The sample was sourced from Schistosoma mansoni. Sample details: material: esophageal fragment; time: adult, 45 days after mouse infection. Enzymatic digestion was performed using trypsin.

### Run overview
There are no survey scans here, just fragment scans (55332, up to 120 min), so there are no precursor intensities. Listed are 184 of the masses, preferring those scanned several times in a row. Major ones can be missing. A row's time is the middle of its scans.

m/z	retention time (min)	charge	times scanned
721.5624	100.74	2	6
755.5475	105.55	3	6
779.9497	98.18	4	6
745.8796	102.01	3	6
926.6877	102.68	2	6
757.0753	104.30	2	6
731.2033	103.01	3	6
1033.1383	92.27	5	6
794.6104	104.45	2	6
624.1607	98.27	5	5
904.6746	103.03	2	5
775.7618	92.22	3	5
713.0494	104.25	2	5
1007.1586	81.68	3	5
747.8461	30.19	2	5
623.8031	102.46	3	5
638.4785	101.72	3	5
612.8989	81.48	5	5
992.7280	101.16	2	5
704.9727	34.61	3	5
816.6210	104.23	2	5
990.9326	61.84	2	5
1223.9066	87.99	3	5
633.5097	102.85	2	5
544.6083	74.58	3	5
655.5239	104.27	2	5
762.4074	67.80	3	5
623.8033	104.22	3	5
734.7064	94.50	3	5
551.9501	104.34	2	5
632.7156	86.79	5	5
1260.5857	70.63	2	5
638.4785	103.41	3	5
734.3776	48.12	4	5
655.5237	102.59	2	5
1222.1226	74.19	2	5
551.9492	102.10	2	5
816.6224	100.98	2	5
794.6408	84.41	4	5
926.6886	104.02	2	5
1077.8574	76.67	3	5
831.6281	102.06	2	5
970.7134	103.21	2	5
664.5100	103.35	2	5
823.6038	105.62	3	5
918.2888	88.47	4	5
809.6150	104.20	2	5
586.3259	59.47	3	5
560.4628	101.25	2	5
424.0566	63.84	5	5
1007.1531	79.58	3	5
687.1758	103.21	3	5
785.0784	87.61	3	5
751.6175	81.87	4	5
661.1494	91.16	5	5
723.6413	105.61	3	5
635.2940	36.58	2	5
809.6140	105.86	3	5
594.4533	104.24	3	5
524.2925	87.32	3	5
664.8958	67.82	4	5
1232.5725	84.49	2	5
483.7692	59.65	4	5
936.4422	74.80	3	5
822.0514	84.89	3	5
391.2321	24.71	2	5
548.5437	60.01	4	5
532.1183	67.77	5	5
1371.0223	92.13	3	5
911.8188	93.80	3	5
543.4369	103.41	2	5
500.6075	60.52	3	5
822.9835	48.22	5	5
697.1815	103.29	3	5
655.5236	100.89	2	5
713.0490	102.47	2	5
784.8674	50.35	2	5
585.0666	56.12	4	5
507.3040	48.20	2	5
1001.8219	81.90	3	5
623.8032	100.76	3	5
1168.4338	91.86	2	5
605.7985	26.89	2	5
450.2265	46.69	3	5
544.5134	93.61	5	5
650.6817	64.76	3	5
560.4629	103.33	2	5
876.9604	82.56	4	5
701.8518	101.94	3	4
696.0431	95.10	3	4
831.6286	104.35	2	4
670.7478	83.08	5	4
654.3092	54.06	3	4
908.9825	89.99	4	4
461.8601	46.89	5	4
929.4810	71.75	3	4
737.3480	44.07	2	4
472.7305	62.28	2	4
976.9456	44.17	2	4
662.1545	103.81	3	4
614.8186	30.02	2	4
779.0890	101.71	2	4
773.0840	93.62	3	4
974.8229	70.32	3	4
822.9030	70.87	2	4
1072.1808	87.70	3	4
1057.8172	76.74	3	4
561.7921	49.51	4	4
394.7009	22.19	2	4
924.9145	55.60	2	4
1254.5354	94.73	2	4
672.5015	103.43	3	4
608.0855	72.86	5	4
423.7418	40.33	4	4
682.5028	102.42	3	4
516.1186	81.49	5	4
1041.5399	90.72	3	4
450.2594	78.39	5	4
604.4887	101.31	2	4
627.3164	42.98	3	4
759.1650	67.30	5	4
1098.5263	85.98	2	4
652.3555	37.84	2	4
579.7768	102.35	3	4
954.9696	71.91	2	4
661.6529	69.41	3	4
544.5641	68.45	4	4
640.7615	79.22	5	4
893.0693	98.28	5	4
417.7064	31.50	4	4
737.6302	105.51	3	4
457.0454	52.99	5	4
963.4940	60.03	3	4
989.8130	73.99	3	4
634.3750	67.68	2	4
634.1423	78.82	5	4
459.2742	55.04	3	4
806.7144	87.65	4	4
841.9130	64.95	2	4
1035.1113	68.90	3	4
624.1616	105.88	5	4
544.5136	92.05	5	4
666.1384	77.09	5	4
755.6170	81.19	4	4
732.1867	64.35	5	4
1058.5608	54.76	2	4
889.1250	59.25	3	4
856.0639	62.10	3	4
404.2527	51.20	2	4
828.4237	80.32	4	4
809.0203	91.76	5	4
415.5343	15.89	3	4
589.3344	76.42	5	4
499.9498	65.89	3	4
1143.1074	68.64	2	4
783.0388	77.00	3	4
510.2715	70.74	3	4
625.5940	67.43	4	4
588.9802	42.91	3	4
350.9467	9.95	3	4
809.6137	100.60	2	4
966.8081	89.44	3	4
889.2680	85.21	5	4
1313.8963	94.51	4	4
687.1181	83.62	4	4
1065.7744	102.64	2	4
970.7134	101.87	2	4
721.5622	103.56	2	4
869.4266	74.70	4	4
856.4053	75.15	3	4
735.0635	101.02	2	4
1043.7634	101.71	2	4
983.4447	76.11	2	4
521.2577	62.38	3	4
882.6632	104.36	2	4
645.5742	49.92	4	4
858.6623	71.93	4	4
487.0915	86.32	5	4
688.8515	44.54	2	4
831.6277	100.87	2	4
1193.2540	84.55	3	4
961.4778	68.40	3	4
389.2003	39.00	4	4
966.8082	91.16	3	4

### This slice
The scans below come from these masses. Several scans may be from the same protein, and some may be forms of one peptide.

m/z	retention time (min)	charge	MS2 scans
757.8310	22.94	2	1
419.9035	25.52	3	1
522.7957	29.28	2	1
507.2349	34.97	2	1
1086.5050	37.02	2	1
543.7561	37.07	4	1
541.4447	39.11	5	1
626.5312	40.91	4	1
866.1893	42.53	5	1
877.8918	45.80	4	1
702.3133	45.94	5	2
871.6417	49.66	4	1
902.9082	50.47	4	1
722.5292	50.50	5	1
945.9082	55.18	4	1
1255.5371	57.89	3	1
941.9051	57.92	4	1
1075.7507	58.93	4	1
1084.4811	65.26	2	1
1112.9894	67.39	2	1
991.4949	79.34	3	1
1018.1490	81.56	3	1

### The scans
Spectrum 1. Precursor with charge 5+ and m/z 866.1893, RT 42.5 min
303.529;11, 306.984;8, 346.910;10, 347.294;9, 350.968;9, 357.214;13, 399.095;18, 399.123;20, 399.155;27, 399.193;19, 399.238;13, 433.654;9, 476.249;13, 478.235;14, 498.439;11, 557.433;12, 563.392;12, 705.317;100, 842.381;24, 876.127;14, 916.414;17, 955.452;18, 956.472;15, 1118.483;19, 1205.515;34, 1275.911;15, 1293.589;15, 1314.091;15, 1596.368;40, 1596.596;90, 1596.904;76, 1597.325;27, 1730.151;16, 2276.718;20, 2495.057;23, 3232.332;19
Matches:
- KVEASETDEESYQKVDSTTYEESHFISHDIHNDVDSR: possible, 60%
Protein: Erythrocyte membrane protein, putative (A0A5K4F7L8), if the peptide is right
Fragment ions:
  357.214 b3
  476.249 y4
  478.235 y8^2+
  705.317 y6
  842.381 y7
  955.452 y8
  1118.483 b10
  1205.515 b11

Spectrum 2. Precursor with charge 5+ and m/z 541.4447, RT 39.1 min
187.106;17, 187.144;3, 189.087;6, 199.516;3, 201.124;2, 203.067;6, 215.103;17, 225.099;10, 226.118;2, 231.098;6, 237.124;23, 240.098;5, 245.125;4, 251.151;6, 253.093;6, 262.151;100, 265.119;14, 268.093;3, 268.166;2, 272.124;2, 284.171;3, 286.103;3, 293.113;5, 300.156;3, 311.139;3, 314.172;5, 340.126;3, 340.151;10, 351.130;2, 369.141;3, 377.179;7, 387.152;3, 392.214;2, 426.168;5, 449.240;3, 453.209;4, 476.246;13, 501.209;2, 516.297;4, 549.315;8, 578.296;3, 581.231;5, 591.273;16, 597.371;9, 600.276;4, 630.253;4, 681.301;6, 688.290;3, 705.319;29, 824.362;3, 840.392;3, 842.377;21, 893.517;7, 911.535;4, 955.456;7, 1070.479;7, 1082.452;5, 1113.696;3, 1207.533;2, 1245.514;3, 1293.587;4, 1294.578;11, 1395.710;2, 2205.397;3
Matches:
- VDSTTYEESHFISHDIHNDVDSR: confident, 99%
Protein: Erythrocyte membrane protein, putative (A0A5K4F7L8)
Fragment ions:
  187.106 a2
  189.087 ST internal
  201.124 IS internal
  203.067 DS internal
  215.103 b2
  225.099 SH internal
  237.124 TY-CO internal
  245.125 y2-NH3
  251.151 IH internal
  253.093 HD internal
  262.151 y2
  265.119 TY internal
  293.113 YE internal
  340.126 SHD internal
  377.179 y3
  453.209 ISHD internal
  476.246 y4
  501.209 ESHF internal
  591.273 y5
  688.290 y6-NH3
  705.319 y6
  824.362 y7-H2O
  842.377 y7
  955.456 y8
  1070.479 y9
  1207.533 y10
  1294.578 y11

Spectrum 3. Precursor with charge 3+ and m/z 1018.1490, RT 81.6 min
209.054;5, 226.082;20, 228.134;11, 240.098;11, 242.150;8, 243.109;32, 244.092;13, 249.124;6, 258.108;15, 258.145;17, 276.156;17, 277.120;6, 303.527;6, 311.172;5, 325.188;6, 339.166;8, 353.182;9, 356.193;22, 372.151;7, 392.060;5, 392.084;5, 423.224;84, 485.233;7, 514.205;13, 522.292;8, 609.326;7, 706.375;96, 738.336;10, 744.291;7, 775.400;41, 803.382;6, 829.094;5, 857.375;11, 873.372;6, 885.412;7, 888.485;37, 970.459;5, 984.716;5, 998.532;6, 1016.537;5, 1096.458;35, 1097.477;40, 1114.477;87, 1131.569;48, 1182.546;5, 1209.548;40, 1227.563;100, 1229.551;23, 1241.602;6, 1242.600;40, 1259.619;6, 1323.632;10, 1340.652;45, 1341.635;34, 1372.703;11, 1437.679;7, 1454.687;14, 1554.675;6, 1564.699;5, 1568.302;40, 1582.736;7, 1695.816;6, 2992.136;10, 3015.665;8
Matches:
- EQITEHFNDIINQLQDQLS(+79.97)PSVFEK: confident, 99%
Protein: Erythrocyte membrane protein, putative (A0A5K4F7L8)
Fragment ions:
  228.134 IN internal
  240.098 b2-H2O
  242.150 QI internal
  243.109 NQ internal
  244.092 QD internal
  249.124 FE-CO internal
  258.108 b2
  258.145 y2-H2O
  276.156 y2
  277.120 FE internal
  353.182 b3-H2O
  356.193 INQ internal
  372.151 QDQ internal
  423.224 y3
  485.233 QLQD internal
  514.205 HFND internal
  522.292 y4
  609.326 y5
  706.375 y6
  738.336 b6
  775.400 y7-H3PO4
  873.372 y7
  885.412 b7
  888.485 y8-H3PO4
  1016.537 y9-H3PO4
  1096.458 b9-H2O
  1097.477 y9-NH3
  1114.477 b9
  1131.569 y10-H3PO4
  1209.548 b10-H2O
  1227.563 b10
  1229.551 y10
  1259.619 y11-H3PO4
  1323.632 b11-NH3
  1340.652 b11
  1341.635 y22^2+
  1372.703 y12-H3PO4
  1437.679 b12-NH3
  1454.687 b12
  1582.736 b13
  1695.816 b14

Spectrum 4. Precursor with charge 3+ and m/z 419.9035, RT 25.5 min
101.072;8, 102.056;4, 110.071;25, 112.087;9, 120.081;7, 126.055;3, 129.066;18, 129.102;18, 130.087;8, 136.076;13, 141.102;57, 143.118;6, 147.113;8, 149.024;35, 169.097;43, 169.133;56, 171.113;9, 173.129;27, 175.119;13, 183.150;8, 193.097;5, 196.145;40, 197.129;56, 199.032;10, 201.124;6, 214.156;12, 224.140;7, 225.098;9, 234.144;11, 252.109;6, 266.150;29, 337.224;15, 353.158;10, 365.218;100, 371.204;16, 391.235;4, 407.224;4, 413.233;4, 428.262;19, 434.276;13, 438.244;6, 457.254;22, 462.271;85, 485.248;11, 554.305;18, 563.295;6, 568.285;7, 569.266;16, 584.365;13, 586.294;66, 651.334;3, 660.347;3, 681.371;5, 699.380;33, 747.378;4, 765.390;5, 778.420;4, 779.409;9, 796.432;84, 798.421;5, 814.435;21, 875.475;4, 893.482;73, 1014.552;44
Matches:
- PAPVPPITNHSK: confident, 99%
Protein: Erythrocyte membrane protein, putative (A0A5K4F7L8)
Fragment ions:
  110.071 imm. H
  129.102 y1-H2O
  130.087 y1-NH3
  141.102 a2
  147.113 y1
  169.097 b2
  169.133 PV-CO internal
  197.129 PV internal
  225.098 HS internal
  234.144 y2
  252.109 NH internal
  266.150 b3
  337.224 a4
  353.158 TNH internal
  365.218 b4
  371.204 y3
  391.235 PVPP internal
  434.276 a5
  438.244 y8-H2O^2+
  462.271 b5
  485.248 y4
  563.295 PITNH internal
  568.285 y5-H2O
  569.266 y5-NH3
  586.294 y5
  660.347 PPITNH internal
  681.371 y6-H2O
  699.380 y6
  778.420 y7-H2O
  779.409 y7-NH3
  796.432 y7
  875.475 y8-H2O
  893.482 y8

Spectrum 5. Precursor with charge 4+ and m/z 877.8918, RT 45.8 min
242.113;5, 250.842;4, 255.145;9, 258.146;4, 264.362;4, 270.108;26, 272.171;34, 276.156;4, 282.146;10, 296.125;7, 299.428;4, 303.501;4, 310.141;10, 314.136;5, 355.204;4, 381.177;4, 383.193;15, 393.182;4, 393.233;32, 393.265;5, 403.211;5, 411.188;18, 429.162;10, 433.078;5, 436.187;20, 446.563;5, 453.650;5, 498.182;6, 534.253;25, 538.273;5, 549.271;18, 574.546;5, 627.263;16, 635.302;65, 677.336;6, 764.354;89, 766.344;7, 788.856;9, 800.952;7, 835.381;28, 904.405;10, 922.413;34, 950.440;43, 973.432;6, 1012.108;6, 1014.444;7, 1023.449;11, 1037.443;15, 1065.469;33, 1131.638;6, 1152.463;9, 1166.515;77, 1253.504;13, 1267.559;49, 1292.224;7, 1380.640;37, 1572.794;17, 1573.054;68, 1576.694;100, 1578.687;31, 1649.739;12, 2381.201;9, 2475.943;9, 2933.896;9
Matches:
- FSNYSNSVHQQHHVYSEIPTDDSAETMMPR via the M+1 peak: likely, 65%
- FSN(+0.98)YSNSVHQQHHVYSEIPTDDSAETMMPR: unlikely, 10%
- FSNYSN(+0.98)SVHQQHHVYSEIPTDDSAETMMPR: unlikely, 10%
Protein: Erythrocyte membrane protein, putative (A0A5K4F7L8)
Fragment ions (top candidate):
  255.145 y2-NH3
  272.171 y2
  296.125 PTD-H2O internal
  314.136 PTD internal
  403.211 y3
  429.162 PTDD internal
  534.253 y4
  627.263 y11^2+
  635.302 y5
  764.354 y6
  835.381 y7
  904.405 y8-H2O
  922.413 y8
  1014.444 b17-NH3^2+
  1037.443 y9
  1152.463 y10
  1253.504 y11

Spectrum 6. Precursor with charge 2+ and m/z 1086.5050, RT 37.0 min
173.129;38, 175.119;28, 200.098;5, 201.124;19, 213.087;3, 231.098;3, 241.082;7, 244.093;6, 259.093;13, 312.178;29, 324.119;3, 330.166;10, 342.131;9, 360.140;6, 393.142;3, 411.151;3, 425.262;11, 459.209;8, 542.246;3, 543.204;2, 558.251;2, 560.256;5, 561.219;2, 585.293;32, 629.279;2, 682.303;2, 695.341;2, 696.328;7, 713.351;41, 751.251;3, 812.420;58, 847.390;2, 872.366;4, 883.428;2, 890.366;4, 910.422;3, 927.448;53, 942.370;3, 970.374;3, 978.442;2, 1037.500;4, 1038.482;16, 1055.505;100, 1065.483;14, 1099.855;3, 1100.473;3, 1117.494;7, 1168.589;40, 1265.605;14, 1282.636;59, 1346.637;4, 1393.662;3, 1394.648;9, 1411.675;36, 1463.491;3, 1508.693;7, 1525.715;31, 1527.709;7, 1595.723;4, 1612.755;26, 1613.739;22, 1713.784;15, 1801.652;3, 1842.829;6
Matches:
- SIEETSNENIQDVQC(+57.02)IHR: confident, 99%
Protein: Erythrocyte membrane protein, putative (A0A5K4F7L8)
Fragment ions:
  173.129 a2
  175.119 y1
  201.124 b2
  213.087 ET-H2O internal
  231.098 ET internal
  241.082 EE-H2O internal
  244.093 NE internal
  259.093 EE internal
  312.178 y2
  330.166 b3
  342.131 EET-H2O internal
  360.140 EET internal
  425.262 y3
  459.209 b4
  542.246 b5-H2O
  560.256 b5
  585.293 y4
  629.279 b6-H2O
  696.328 y5-NH3
  713.351 y5
  812.420 y6
  872.366 b8-H2O
  890.366 b8
  910.422 y7-NH3
  927.448 y7
  1037.500 y8-H2O
  1038.482 y8-NH3
  1055.505 y8
  1100.473 b10-NH3
  1117.494 b10
  1168.589 y9
  1265.605 y10-NH3
  1282.636 y10
  1393.662 y11-H2O
  1394.648 y11-NH3
  1411.675 y11
  1508.693 y12-NH3
  1525.715 y12
  1595.723 y13-NH3
  1612.755 y13
  1713.784 y14
  1842.829 y15

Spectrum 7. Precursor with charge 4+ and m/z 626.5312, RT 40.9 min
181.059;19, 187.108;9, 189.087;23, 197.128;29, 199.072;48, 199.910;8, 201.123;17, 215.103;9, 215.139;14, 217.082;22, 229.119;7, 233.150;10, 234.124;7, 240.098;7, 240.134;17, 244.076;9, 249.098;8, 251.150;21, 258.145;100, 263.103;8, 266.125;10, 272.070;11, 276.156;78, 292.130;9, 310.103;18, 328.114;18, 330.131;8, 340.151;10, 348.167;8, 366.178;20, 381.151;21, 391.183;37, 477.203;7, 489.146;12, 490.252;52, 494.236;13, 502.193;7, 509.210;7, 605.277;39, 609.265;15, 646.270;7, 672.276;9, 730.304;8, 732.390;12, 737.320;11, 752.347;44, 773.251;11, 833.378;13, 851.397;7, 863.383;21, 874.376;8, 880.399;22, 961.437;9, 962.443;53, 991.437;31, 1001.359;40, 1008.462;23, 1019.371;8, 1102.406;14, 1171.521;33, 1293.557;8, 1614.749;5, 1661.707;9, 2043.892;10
Matches:
- ESEIDLHQDQHYQQFDVDEK: probable, 90%
Protein: Erythrocyte membrane protein, putative (A0A5K4F7L8)
Fragment ions:
  187.108 DV-CO internal
  189.087 a2
  199.072 b2-H2O
  201.123 ID-CO internal
  215.103 DV internal
  217.082 b2
  229.119 ID internal
  251.150 LH internal
  258.145 y2-H2O
  263.103 FD internal
  266.125 HQ internal
  276.156 y2
  292.130 YQ internal
  328.114 b3-H2O
  330.131 DVD internal
  366.178 DLH internal
  381.151 HQD internal
  391.183 y3
  490.252 y4
  494.236 DLHQ internal
  509.210 HQDQ internal
  605.277 y5
  752.347 y6
  863.383 y7-NH3
  880.399 y7
  991.437 y8-NH3
  1008.462 y8
  1171.521 y9
  1661.707 y13-H2O

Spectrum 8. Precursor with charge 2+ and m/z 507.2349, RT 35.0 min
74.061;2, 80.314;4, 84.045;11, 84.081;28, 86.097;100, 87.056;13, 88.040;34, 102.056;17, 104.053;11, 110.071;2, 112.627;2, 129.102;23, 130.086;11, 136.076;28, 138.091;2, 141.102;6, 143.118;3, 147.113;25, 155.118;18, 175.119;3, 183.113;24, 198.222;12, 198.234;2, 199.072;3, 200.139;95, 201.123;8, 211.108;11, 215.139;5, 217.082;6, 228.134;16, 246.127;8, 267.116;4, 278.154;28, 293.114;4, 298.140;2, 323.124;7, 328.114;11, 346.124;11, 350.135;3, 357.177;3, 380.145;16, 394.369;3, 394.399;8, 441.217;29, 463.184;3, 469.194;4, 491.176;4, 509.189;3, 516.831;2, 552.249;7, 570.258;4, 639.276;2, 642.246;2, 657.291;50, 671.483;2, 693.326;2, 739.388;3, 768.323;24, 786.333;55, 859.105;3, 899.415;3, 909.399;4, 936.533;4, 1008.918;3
Matches:
- NLESEYMK: confident, 99%
Protein: Erythrocyte membrane protein, putative (A0A5K4F7L8)
Fragment ions:
  84.045 imm. E-H2O
  84.081 imm. K-NH3
  86.097 imm. L/I
  87.056 a1
  102.056 imm. E
  104.053 imm. M
  129.102 y1-H2O
  130.086 y1-NH3
  136.076 imm. Y
  147.113 y1
  199.072 ES-H2O internal
  200.139 a2
  211.108 b2-NH3
  217.082 ES internal
  228.134 b2
  278.154 y2
  293.114 EY internal
  328.114 ESE-H2O internal
  346.124 ESE internal
  357.177 b3
  380.145 SEY internal
  441.217 y3
  509.189 ESEY internal
  552.249 y4-H2O
  570.258 y4
  639.276 y5-H2O
  657.291 y5
  768.323 y6-H2O
  786.333 y6
  899.415 y7

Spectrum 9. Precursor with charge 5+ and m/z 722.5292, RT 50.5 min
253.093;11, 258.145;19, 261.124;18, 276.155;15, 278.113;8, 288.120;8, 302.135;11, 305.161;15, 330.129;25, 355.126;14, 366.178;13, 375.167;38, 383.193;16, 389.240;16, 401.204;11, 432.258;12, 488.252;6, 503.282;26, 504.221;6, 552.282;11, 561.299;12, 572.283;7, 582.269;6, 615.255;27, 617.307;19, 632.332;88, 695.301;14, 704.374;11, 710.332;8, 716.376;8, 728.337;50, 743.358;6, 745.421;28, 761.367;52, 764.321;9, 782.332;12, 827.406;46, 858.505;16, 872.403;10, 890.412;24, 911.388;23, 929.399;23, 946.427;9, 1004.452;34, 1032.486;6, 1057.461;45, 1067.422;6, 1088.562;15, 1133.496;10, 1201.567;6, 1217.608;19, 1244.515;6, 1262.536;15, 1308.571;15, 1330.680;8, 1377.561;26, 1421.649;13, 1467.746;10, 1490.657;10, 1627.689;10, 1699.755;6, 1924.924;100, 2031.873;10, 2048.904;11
Matches:
- DDVIDHSFQPYNIQTHAHLDEENEEENLEK: confident, 99%
Protein: Erythrocyte membrane protein, putative (A0A5K4F7L8)
Fragment ions:
  253.093 DH internal
  258.145 y2-H2O
  261.124 PY internal
  276.155 y2
  278.113 YN internal
  302.135 a3
  330.129 b3
  366.178 IDH internal
  375.167 PYN internal
  389.240 y3
  488.252 PYNI internal
  503.282 y4
  632.332 y5
  695.301 b6
  743.358 y6-H2O
  761.367 y6
  764.321 b7-H2O
  782.332 b7
  872.403 y7-H2O
  890.412 y7
  911.388 b8-H2O
  929.399 b8
  1004.452 y8
  1057.461 b9
  1133.496 y9
  1244.515 y10-H2O
  1262.536 y10
  1377.561 y11
  1490.657 y12
  1627.689 y13
Likely interfering peptide: LQNEVDHLEDDLLAEKER (3+), giving y3 432.258, y4 561.299, y6 745.421, y7 858.505, y9 1088.562, y10 1217.608, b11 1308.571, y11 1330.680, b12 1421.649, y12 1467.746, y16 1924.924

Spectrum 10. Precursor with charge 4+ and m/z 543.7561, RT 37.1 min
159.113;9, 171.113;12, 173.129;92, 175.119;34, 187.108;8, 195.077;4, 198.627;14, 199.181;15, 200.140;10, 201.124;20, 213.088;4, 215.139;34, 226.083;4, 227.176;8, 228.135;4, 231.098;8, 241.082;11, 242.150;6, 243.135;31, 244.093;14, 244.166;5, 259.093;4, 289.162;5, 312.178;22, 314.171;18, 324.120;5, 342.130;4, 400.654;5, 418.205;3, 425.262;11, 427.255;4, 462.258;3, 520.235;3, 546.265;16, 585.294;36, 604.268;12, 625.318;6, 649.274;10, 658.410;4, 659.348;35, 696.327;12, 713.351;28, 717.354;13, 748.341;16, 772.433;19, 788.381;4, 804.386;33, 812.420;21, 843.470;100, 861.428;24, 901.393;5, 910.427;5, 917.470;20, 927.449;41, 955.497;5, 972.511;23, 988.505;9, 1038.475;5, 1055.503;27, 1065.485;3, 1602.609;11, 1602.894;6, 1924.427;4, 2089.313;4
Same neutral mass as scan 6, at another charge and at about the same time. Shared peaks include that scan's y1, y2, y3, y4, y5, y6, y7 and y8.
Matches:
- SIEETSNENIQDVQC(+57.02)IHR: confident, 99%
Protein: Erythrocyte membrane protein, putative (A0A5K4F7L8)
Fragment ions:
  173.129 a2
  175.119 y1
  201.124 b2
  312.178 y2
  425.262 y3
  585.294 y4
  696.327 y5-NH3
  713.351 y5
  812.420 y6
  910.427 y7-NH3
  927.449 y7
  1038.475 y8-NH3
  1055.503 y8
Likely interfering peptide: VALSLDEQGR (2+), giving b2 171.113, y5 604.268, y6 717.354, y7 804.386, y8 917.470, y9 988.505

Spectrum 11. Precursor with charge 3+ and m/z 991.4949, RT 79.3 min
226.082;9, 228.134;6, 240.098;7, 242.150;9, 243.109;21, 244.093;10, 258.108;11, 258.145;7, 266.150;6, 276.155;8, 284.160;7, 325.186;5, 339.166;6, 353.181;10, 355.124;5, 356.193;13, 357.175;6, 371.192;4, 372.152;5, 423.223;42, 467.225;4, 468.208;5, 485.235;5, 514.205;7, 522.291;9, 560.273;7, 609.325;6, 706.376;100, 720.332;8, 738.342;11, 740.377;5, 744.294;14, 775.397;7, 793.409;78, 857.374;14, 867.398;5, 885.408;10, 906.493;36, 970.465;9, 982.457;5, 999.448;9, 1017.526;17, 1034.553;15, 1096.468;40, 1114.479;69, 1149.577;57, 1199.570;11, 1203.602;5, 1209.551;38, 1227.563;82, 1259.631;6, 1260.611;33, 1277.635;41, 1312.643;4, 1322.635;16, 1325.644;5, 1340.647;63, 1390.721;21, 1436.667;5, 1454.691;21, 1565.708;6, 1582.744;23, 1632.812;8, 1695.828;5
Compared with scan 3, the neutral mass is about 79.96 Da lighter. Recurring here: scan 3's b12, b13, b14, y2, y3, y4, y5 and y6. Shifted by that mass: scan 3's y7 to 793.409, y10 to 1149.577.
Matches:
- EQITEHFNDIINQLQDQLSPSVFEK: confident, 99%
Protein: Erythrocyte membrane protein, putative (A0A5K4F7L8)
Fragment ions:
  228.134 IN internal
  240.098 b2-H2O
  242.150 QI internal
  243.109 NQ internal
  244.093 QD internal
  258.108 b2
  258.145 y2-H2O
  266.150 PSV-H2O internal
  276.155 y2
  284.160 PSV internal
  353.181 b3-H2O
  356.193 INQ internal
  357.175 LQD internal
  371.192 b3
  372.152 QDQ internal
  423.223 y3
  485.235 QLQD internal
  514.205 HFND internal
  522.291 y4
  560.273 PSVFE internal
  609.325 y5
  706.376 y6
  720.332 b6-H2O
  738.342 b6
  775.397 y7-H2O
  793.409 y7
  867.398 b7-H2O
  885.408 b7
  906.493 y8
  999.448 b8
  1017.526 y9-NH3
  1034.553 y9
  1096.468 b9-H2O
  1114.479 b9
  1149.577 y10
  1199.570 a10
  1209.551 b10-H2O
  1227.563 b10
  1259.631 y11-H2O
  1260.611 y11-NH3
  1277.635 y11
  1322.635 b11-H2O
  1340.647 b11
  1390.721 y12
  1436.667 b12-H2O
  1454.691 b12
  1565.708 b13-NH3
  1582.744 b13
  1632.812 y14
  1695.828 b14

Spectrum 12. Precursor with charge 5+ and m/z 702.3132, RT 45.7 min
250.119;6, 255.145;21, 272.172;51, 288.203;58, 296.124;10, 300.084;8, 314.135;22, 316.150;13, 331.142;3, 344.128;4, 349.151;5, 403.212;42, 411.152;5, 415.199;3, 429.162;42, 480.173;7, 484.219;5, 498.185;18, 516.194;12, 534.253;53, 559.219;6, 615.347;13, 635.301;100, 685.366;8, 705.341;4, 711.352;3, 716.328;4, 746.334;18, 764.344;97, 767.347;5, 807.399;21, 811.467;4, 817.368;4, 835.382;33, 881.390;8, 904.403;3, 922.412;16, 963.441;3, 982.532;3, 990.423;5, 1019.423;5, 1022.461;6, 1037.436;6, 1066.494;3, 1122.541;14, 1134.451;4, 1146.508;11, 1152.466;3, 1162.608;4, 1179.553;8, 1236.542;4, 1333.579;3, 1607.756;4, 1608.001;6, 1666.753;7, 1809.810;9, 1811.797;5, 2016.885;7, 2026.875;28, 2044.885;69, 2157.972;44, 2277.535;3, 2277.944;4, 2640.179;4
Matches:
- FSNYSNSVHQQHHVYSEIPTDDSAETMMPR: probable, 90%
Protein: Erythrocyte membrane protein, putative (A0A5K4F7L8)
Fragment ions:
  255.145 y2-NH3
  272.172 y2
  296.124 PTD-H2O internal
  314.135 PTD internal
  331.142 b3-H2O
  349.151 b3
  403.212 y3
  429.162 PTDD internal
  516.194 PTDDS internal
  534.253 y4
  635.301 y5
  746.334 y6-H2O
  764.344 y6
  817.368 y7-H2O
  835.382 y7
  904.403 y8-H2O
  922.412 y8
  1019.423 b9-NH3
  1037.436 y9
  1134.451 y10-H2O
  1152.466 y10
  1236.542 y21^2+
  1811.797 b15-NH3
  2016.885 a17
  2026.875 b17-H2O
  2044.885 b17
  2157.972 b18

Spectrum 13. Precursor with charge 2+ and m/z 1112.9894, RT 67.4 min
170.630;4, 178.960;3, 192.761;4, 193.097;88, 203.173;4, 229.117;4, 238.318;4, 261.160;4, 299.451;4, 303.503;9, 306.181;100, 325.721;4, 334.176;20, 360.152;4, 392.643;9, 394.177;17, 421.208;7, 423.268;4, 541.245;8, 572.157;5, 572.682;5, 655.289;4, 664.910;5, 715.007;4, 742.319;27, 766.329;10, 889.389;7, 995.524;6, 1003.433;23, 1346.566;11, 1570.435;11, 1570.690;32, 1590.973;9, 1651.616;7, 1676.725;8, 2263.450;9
Matches:
- (+57.02)-YLSETDIDDINFSNFC(+57.02)SK: likely, 70%
Protein: Erythrocyte membrane protein, putative (A0A5K4F7L8), if the peptide is right
Fragment ions:
  193.097 a1
  229.117 DI internal
  306.181 a2
  334.176 b2
  394.177 y3
  421.208 b3
  541.245 y4
  655.289 y5
  742.319 y6
  766.329 b6
  889.389 y7
  1003.433 y8
  1346.566 y11
  1570.690 b13

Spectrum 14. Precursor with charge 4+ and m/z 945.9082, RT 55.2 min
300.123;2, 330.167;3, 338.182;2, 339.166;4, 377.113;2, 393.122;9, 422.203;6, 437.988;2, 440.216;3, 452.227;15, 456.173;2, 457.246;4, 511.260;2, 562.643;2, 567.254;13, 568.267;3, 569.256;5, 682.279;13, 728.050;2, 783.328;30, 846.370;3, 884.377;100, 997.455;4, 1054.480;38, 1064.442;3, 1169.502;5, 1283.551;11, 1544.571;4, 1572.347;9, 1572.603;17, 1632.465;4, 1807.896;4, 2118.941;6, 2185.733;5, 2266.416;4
Matches:
- QINTEYDESFLSHTNIDDNNM(+15.99)NDGITTDDYNR: probable, 90%
Protein: Erythrocyte membrane protein, putative (A0A5K4F7L8)
Fragment ions:
  338.182 b3-H2O
  339.166 b3-NH3
  377.113 M(+15.99)ND internal
  440.216 b4-NH3
  452.227 y3
  457.246 b4
  567.254 y4
  569.256 b5-NH3
  682.279 y5
  783.328 y6
  846.370 b7-H2O
  884.377 y7
  997.455 y8
  1054.480 y9
  1169.502 y10
  1283.551 y11

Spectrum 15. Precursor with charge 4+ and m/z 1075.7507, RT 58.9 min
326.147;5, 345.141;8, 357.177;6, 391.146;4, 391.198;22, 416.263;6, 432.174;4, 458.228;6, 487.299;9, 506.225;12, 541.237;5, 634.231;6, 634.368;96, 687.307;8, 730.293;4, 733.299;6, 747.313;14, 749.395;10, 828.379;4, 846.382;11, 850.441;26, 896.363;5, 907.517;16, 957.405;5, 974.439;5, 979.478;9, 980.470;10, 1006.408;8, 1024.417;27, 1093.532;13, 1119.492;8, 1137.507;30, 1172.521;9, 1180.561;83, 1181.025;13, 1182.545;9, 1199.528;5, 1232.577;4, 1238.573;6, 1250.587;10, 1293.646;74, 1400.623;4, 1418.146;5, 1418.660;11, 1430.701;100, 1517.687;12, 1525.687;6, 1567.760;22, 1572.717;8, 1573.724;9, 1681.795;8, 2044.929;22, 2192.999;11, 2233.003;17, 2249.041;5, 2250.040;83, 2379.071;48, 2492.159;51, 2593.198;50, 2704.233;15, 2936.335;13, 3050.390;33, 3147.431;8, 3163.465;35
Matches:
- YQVDSSTDQIINTNQTLEGFSYNNHHLSNETDFAIQR: confident, 99%
Protein: Erythrocyte membrane protein, putative (A0A5K4F7L8)
Fragment ions:
  345.141 TDQ internal
  357.177 DQI internal
  391.146 DSST internal
  391.198 b3
  416.263 y3
  432.174 STDQ internal
  458.228 TDQI internal
  487.299 y4
  506.225 b4
  634.368 y5
  749.395 y6
  850.441 y7
  896.363 b8
  979.478 y8
  1006.408 b9-H2O
  1024.417 b9
  1093.532 y9
  1119.492 b10-H2O
  1137.507 b10
  1180.561 y10
  1181.025 y20-H2O^2+
  1232.577 b11-H2O
  1250.587 b11
  1293.646 y11
  1418.146 y24^2+
  1418.660 y24^2+ M+1
  1430.701 y12
  1525.687 y26^2+
  1567.760 y13
  1573.724 y27-NH3^2+
  1681.795 y14
  2192.999 y18
  2233.003 y19-NH3
  2250.040 y19
  2379.071 y20
  2492.159 y21
  2593.198 y22
  2704.233 y23-NH3
  2936.335 y25
  3050.390 y26
  3163.465 y27

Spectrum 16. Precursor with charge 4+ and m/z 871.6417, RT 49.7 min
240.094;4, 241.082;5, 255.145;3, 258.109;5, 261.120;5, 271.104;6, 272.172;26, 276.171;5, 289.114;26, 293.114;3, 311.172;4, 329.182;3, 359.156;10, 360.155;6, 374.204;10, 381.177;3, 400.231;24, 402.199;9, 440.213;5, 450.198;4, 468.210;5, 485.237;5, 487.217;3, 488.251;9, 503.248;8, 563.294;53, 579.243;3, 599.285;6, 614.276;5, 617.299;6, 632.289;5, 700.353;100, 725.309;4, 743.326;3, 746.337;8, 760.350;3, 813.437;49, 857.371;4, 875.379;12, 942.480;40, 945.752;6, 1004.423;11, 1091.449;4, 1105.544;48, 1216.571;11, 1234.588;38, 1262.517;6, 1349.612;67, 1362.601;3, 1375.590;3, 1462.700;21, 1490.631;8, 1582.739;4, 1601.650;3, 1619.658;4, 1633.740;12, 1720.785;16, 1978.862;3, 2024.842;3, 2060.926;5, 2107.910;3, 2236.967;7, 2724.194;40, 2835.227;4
Matches:
- SSNLTEQPDFKEEEESGNLDEC(+57.02)EIHYQPR via the M+3 peak: probable, 85%
Protein: Erythrocyte membrane protein, putative (A0A5K4F7L8)
Fragment ions:
  255.145 y2-NH3
  258.109 EQ internal
  261.120 a3
  271.104 b3-H2O
  272.172 y2
  276.171 FK internal
  289.114 b3
  311.172 NLT-H2O internal
  329.182 NLT internal
  359.156 TEQ internal
  360.155 PDF internal
  374.204 a4
  400.231 y3
  402.199 b4
  485.237 b5-H2O
  488.251 PDFK internal
  503.248 b5
  563.294 y4
  614.276 b6-H2O
  632.289 b6
  700.353 y5
  743.326 b7-NH3
  746.337 PDFKEE internal
  760.350 b7
  813.437 y6
  875.379 y21^3+
  942.480 y7

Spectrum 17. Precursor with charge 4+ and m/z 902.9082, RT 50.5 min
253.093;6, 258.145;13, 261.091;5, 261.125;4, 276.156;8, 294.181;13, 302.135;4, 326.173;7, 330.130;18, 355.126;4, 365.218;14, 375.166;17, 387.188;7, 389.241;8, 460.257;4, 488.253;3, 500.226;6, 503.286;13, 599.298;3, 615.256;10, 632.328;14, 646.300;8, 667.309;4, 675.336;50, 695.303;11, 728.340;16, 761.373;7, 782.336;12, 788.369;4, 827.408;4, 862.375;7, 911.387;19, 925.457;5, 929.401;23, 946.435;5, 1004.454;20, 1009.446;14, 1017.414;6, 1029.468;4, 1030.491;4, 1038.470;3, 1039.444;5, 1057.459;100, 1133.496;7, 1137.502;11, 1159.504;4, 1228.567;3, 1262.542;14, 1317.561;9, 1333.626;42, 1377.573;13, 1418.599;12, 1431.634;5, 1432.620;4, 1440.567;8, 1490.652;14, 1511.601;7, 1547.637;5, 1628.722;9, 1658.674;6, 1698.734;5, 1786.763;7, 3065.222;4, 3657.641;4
The same neutral mass as scan 9, at another charge and at about the same time. Shared peaks include scan 9's y4, y5, y6, y8, y9, y10, y11 and y12.
Matches:
- DDVIDHSFQPYNIQTHAHLDEENEEENLEK: confident, 99%
Protein: Erythrocyte membrane protein, putative (A0A5K4F7L8)
Fragment ions:
  253.093 DH internal
  258.145 y2-H2O
  261.125 PY internal
  276.156 y2
  302.135 a3
  330.130 b3
  375.166 PYN internal
  389.241 y3
  488.253 PYNI internal
  500.226 HSFQ internal
  503.286 y4
  632.328 y5
  646.300 y16^3+
  667.309 a6
  695.303 b6
  761.373 y6
  782.336 b7
  911.387 b8-H2O
  929.401 b8
  1004.454 y8
  1029.468 a9
  1039.444 b9-H2O
  1057.459 b9
  1133.496 y9
  1137.502 b10-NH3
  1262.542 y10
  1317.561 b11
  1377.573 y11
  1431.634 b12
  1490.652 y12
  1698.734 y14

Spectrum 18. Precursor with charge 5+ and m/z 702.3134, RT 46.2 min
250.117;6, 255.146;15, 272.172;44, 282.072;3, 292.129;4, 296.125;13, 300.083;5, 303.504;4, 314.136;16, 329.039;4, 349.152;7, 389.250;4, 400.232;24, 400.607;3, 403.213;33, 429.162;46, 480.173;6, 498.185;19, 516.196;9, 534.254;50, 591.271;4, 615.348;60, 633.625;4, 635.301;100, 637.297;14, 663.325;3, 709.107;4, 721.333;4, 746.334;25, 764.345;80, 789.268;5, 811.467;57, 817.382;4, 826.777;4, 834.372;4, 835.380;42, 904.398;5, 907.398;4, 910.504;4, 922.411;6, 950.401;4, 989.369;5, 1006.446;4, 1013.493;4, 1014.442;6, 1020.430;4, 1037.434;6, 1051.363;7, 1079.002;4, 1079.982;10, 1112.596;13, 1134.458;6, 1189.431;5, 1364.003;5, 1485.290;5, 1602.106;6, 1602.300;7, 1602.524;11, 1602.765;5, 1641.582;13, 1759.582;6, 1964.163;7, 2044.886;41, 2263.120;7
The same precursor as scan 12 and at about the same time. The peaks in common include scan 12's y2, y3, y4, y5, y6, y7, y8 and y9.
Matches:
- FSNYSNSVHQQHHVYSEIPTDDSAETMMPR: probable, 90%
Protein: Erythrocyte membrane protein, putative (A0A5K4F7L8)
Fragment ions:
  255.146 y2-NH3
  272.172 y2
  296.125 PTD-H2O internal
  314.136 PTD internal
  349.152 b3
  403.213 y3
  429.162 PTDD internal
  516.196 PTDDS internal
  534.254 y4
  635.301 y5
  746.334 y6-H2O
  764.345 y6
  835.380 y7
  904.398 y8-H2O
  922.411 y8
  1014.442 b17-NH3^2+
  1037.434 y9
  1134.458 y10-H2O
  2044.886 b17

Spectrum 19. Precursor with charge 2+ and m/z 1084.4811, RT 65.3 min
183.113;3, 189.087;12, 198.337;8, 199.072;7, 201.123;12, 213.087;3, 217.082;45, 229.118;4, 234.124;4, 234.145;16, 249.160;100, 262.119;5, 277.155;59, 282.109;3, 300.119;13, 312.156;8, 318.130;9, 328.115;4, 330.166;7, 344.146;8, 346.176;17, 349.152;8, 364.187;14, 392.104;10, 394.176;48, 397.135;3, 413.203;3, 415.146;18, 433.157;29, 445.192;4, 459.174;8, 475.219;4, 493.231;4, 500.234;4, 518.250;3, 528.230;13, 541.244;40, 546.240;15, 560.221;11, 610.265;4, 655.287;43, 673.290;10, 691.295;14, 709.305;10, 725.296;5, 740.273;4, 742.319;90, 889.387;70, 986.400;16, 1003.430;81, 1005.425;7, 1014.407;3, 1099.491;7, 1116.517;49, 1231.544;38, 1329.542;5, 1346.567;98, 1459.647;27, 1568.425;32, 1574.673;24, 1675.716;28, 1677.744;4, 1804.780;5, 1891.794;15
Matches:
- YLSETDIDDINFSNFC(+57.02)SK: confident, 99%
Protein: Erythrocyte membrane protein, putative (A0A5K4F7L8)
Fragment ions:
  183.113 LS-H2O internal
  189.087 SE-CO internal
  199.072 SE-H2O internal
  201.123 LS internal
  217.082 SE internal
  229.118 DI internal
  234.124 NF-CO internal
  234.145 y2
  249.160 a2
  262.119 NF internal
  277.155 b2
  300.119 SET-H2O internal
  312.156 LSE-H2O internal
  318.130 SET internal
  330.166 LSE internal
  344.146 DID internal
  346.176 b3-H2O
  349.152 NFS internal
  364.187 b3
  394.176 y3
  433.157 SETD internal
  445.192 TDID internal
  459.174 DIDD internal
  475.219 b4-H2O
  493.231 b4
  541.244 y4
  655.287 y5
  691.295 b6-H2O
  709.305 b6
  725.296 y6-NH3
  742.319 y6
  889.387 y7
  986.400 y8-NH3
  1003.430 y8
  1099.491 y9-NH3
  1116.517 y9
  1231.544 y10
  1329.542 y11-NH3
  1346.567 y11
  1459.647 y12
  1574.673 y13
  1675.716 y14
  1804.780 y15
  1891.794 y16

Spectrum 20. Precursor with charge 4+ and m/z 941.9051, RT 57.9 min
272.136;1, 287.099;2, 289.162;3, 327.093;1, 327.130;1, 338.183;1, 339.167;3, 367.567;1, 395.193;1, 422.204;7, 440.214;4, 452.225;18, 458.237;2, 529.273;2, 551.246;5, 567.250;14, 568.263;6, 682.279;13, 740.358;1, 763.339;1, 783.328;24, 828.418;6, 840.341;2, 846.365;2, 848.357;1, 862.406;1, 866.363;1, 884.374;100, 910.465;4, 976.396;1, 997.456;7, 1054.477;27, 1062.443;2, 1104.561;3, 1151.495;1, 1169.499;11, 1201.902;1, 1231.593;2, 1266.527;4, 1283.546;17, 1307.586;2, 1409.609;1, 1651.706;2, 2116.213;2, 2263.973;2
Compared with scan 14, the neutral mass is about 16.01 Da lighter. The peaks in common include scan 14's y4, y5, y6, y7, y8, y9, y10 and y11.
Matches:
- QINTEYDESFLSHTNIDDNNMNDGITTDDYNR: probable, 90%
Protein: Erythrocyte membrane protein, putative (A0A5K4F7L8)
Fragment ions:
  272.136 y2-NH3
  287.099 NDG internal
  289.162 y2
  338.183 b3-H2O
  339.167 b3-NH3
  440.214 b4-NH3
  452.225 y3
  567.250 y4
  682.279 y5
  783.328 y6
  846.365 b7-H2O
  866.363 y7-H2O
  884.374 y7
  976.396 b8-NH3
  997.456 y8
  1054.477 y9
  1062.443 b9-H2O
  1151.495 y10-H2O
  1169.499 y10
  1266.527 y11-NH3
  1283.546 y11
  1409.609 b12-H2O
Likely interfering peptide: EVMEQYYIGEIAPADR (2+), giving y4 458.237, y5 529.273, y8 828.418, y10 1104.561

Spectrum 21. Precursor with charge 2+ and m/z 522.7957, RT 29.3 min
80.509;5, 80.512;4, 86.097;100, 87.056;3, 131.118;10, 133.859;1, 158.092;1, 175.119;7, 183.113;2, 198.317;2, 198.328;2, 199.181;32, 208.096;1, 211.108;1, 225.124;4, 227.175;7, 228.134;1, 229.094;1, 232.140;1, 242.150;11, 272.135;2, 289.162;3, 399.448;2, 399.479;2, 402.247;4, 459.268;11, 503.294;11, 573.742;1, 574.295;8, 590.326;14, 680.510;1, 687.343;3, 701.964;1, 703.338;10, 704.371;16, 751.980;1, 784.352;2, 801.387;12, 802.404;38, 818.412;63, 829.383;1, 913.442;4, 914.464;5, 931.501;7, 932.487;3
Matches:
- LLNNSTLNR: confident, 99%
Protein: Erythrocyte membrane protein, putative (A0A5K4F7L8)
Fragment ions:
  86.097 imm. L/I
  87.056 imm. N
  158.092 y1-NH3
  175.119 y1
  199.181 a2
  227.175 b2
  228.134 LN internal
  229.094 NN internal
  272.135 y2-NH3
  289.162 y2
  402.247 y3
  503.294 y4
  590.326 y5
  687.343 y6-NH3
  704.371 y6
  801.387 y7-NH3
  818.412 y7
  914.464 y8-NH3
  931.501 y8
Likely interfering peptide: LQVEDVQGR (2+), giving y2 232.140, b2 242.150, y4 459.268, y5 574.295, y6 703.338, y7 802.404

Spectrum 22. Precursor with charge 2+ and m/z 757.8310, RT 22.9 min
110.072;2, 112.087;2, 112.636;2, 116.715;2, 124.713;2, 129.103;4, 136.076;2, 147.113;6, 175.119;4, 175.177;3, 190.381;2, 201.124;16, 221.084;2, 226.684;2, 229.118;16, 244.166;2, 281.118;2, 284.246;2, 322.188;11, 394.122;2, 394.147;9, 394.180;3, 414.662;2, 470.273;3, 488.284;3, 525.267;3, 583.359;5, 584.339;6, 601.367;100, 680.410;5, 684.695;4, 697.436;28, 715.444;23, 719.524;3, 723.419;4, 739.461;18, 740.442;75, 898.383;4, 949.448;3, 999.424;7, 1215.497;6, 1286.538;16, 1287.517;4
Matches:
- VEASETDEESYQK: confident, 99%
Protein: Erythrocyte membrane protein, putative (A0A5K4F7L8)
Fragment ions:
  129.103 y1-H2O
  136.076 imm. Y
  147.113 y1
  201.124 a2
  229.118 b2
  525.267 y4
  898.383 y7
  999.424 y8
  1215.497 y10
  1286.538 y11

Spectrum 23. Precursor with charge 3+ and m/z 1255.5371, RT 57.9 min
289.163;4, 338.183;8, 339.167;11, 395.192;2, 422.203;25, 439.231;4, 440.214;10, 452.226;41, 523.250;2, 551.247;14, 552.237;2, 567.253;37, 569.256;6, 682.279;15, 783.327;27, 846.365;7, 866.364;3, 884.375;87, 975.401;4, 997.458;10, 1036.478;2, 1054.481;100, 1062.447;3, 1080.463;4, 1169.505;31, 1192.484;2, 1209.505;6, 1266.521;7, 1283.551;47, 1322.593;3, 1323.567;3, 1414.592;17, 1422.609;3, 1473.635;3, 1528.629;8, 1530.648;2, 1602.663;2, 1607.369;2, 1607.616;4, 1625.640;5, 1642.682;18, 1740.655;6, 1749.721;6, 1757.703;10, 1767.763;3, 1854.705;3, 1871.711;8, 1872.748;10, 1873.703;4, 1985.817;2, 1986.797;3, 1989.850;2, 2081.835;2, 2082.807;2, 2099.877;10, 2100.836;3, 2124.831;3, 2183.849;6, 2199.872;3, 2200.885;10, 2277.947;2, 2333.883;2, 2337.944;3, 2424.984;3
The same neutral mass as scan 20, in a different charge state and at about the same time. Recurring here: that scan's y4, y5, y6, y7, y8, y9, y10 and y11.
Matches:
- QINTEYDESFLSHTNIDDNNMNDGITTDDYNR: confident, 99%
Protein: Erythrocyte membrane protein, putative (A0A5K4F7L8)
Fragment ions:
  289.163 y2
  338.183 b3-H2O
  339.167 b3-NH3
  439.231 b4-H2O
  440.214 b4-NH3
  452.226 y3
  567.253 y4
  569.256 b5-NH3
  682.279 y5
  783.327 y6
  846.365 b7-H2O
  866.364 y7-H2O
  884.375 y7
  975.401 b8-H2O
  997.458 y8
  1036.478 y9-H2O
  1054.481 y9
  1062.447 b9-H2O
  1169.505 y10
  1209.505 b10-H2O
  1266.521 y11-NH3
  1283.551 y11
  1322.593 b11-H2O
  1323.567 b11-NH3
  1414.592 y12
  1528.629 y13
  1625.640 y14-NH3
  1642.682 y14
  1757.703 y15
  1854.705 y16-H2O
  1872.748 y16
  1985.817 y17
  2081.835 y18-H2O
  2099.877 y18
  2200.885 y19
  2337.944 y20
  2424.984 y21

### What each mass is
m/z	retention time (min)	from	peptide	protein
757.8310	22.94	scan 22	VEASETDEESYQK	Erythrocyte membrane protein, putative (A0A5K4F7L8)
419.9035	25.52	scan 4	PAPVPPITNHSK	Erythrocyte membrane protein, putative (A0A5K4F7L8)
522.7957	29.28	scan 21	LLNNSTLNR	Erythrocyte membrane protein, putative (A0A5K4F7L8)
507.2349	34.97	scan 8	NLESEYMK	Erythrocyte membrane protein, putative (A0A5K4F7L8)
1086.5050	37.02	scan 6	SIEETSNENIQDVQC(+57.02)IHR	Erythrocyte membrane protein, putative (A0A5K4F7L8)
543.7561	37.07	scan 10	SIEETSNENIQDVQC(+57.02)IHR	Erythrocyte membrane protein, putative (A0A5K4F7L8)
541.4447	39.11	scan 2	VDSTTYEESHFISHDIHNDVDSR	Erythrocyte membrane protein, putative (A0A5K4F7L8)
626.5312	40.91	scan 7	ESEIDLHQDQHYQQFDVDEK	Erythrocyte membrane protein, putative (A0A5K4F7L8)
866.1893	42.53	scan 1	KVEASETDEESYQKVDSTTYEESHFISHDIHNDVDSR (uncertain)	Erythrocyte membrane protein, putative (A0A5K4F7L8), if the peptide is right
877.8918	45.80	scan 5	FSNYSNSVHQQHHVYSEIPTDDSAETMMPR via the M+1 peak (uncertain)	Erythrocyte membrane protein, putative (A0A5K4F7L8)
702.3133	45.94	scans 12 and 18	FSNYSNSVHQQHHVYSEIPTDDSAETMMPR	Erythrocyte membrane protein, putative (A0A5K4F7L8)
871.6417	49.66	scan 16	SSNLTEQPDFKEEEESGNLDEC(+57.02)EIHYQPR via the M+3 peak	Erythrocyte membrane protein, putative (A0A5K4F7L8)
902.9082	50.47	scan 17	DDVIDHSFQPYNIQTHAHLDEENEEENLEK	Erythrocyte membrane protein, putative (A0A5K4F7L8)
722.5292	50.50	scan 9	DDVIDHSFQPYNIQTHAHLDEENEEENLEK	Erythrocyte membrane protein, putative (A0A5K4F7L8)
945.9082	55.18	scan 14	QINTEYDESFLSHTNIDDNNM(+15.99)NDGITTDDYNR	Erythrocyte membrane protein, putative (A0A5K4F7L8)
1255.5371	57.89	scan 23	QINTEYDESFLSHTNIDDNNMNDGITTDDYNR	Erythrocyte membrane protein, putative (A0A5K4F7L8)
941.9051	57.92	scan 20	QINTEYDESFLSHTNIDDNNMNDGITTDDYNR	Erythrocyte membrane protein, putative (A0A5K4F7L8)
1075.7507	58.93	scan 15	YQVDSSTDQIINTNQTLEGFSYNNHHLSNETDFAIQR	Erythrocyte membrane protein, putative (A0A5K4F7L8)
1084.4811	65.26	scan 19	YLSETDIDDINFSNFC(+57.02)SK	Erythrocyte membrane protein, putative (A0A5K4F7L8)
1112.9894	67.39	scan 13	(+57.02)-YLSETDIDDINFSNFC(+57.02)SK (uncertain)	Erythrocyte membrane protein, putative (A0A5K4F7L8), if the peptide is right
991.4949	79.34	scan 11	EQITEHFNDIINQLQDQLSPSVFEK	Erythrocyte membrane protein, putative (A0A5K4F7L8)
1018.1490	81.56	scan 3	EQITEHFNDIINQLQDQLS(+79.97)PSVFEK	Erythrocyte membrane protein, putative (A0A5K4F7L8)

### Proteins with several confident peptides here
- Scans 2, 3, 4, 5, 6, 7, 8, 9, 10, 11, 12, 14, 15, 16, 17, 18, 19, 20, 21, 22 and 23: 14 peptides of Erythrocyte membrane protein, putative (A0A5K4F7L8). These scans cover residues 1166-1237, 1387-1416, 1488-1519, 1573-1609, 1611-1646, 1766-1824, 1946-1971 and 2057-2068 of its 2266 residues. Scans 1 and 13 may belong here too.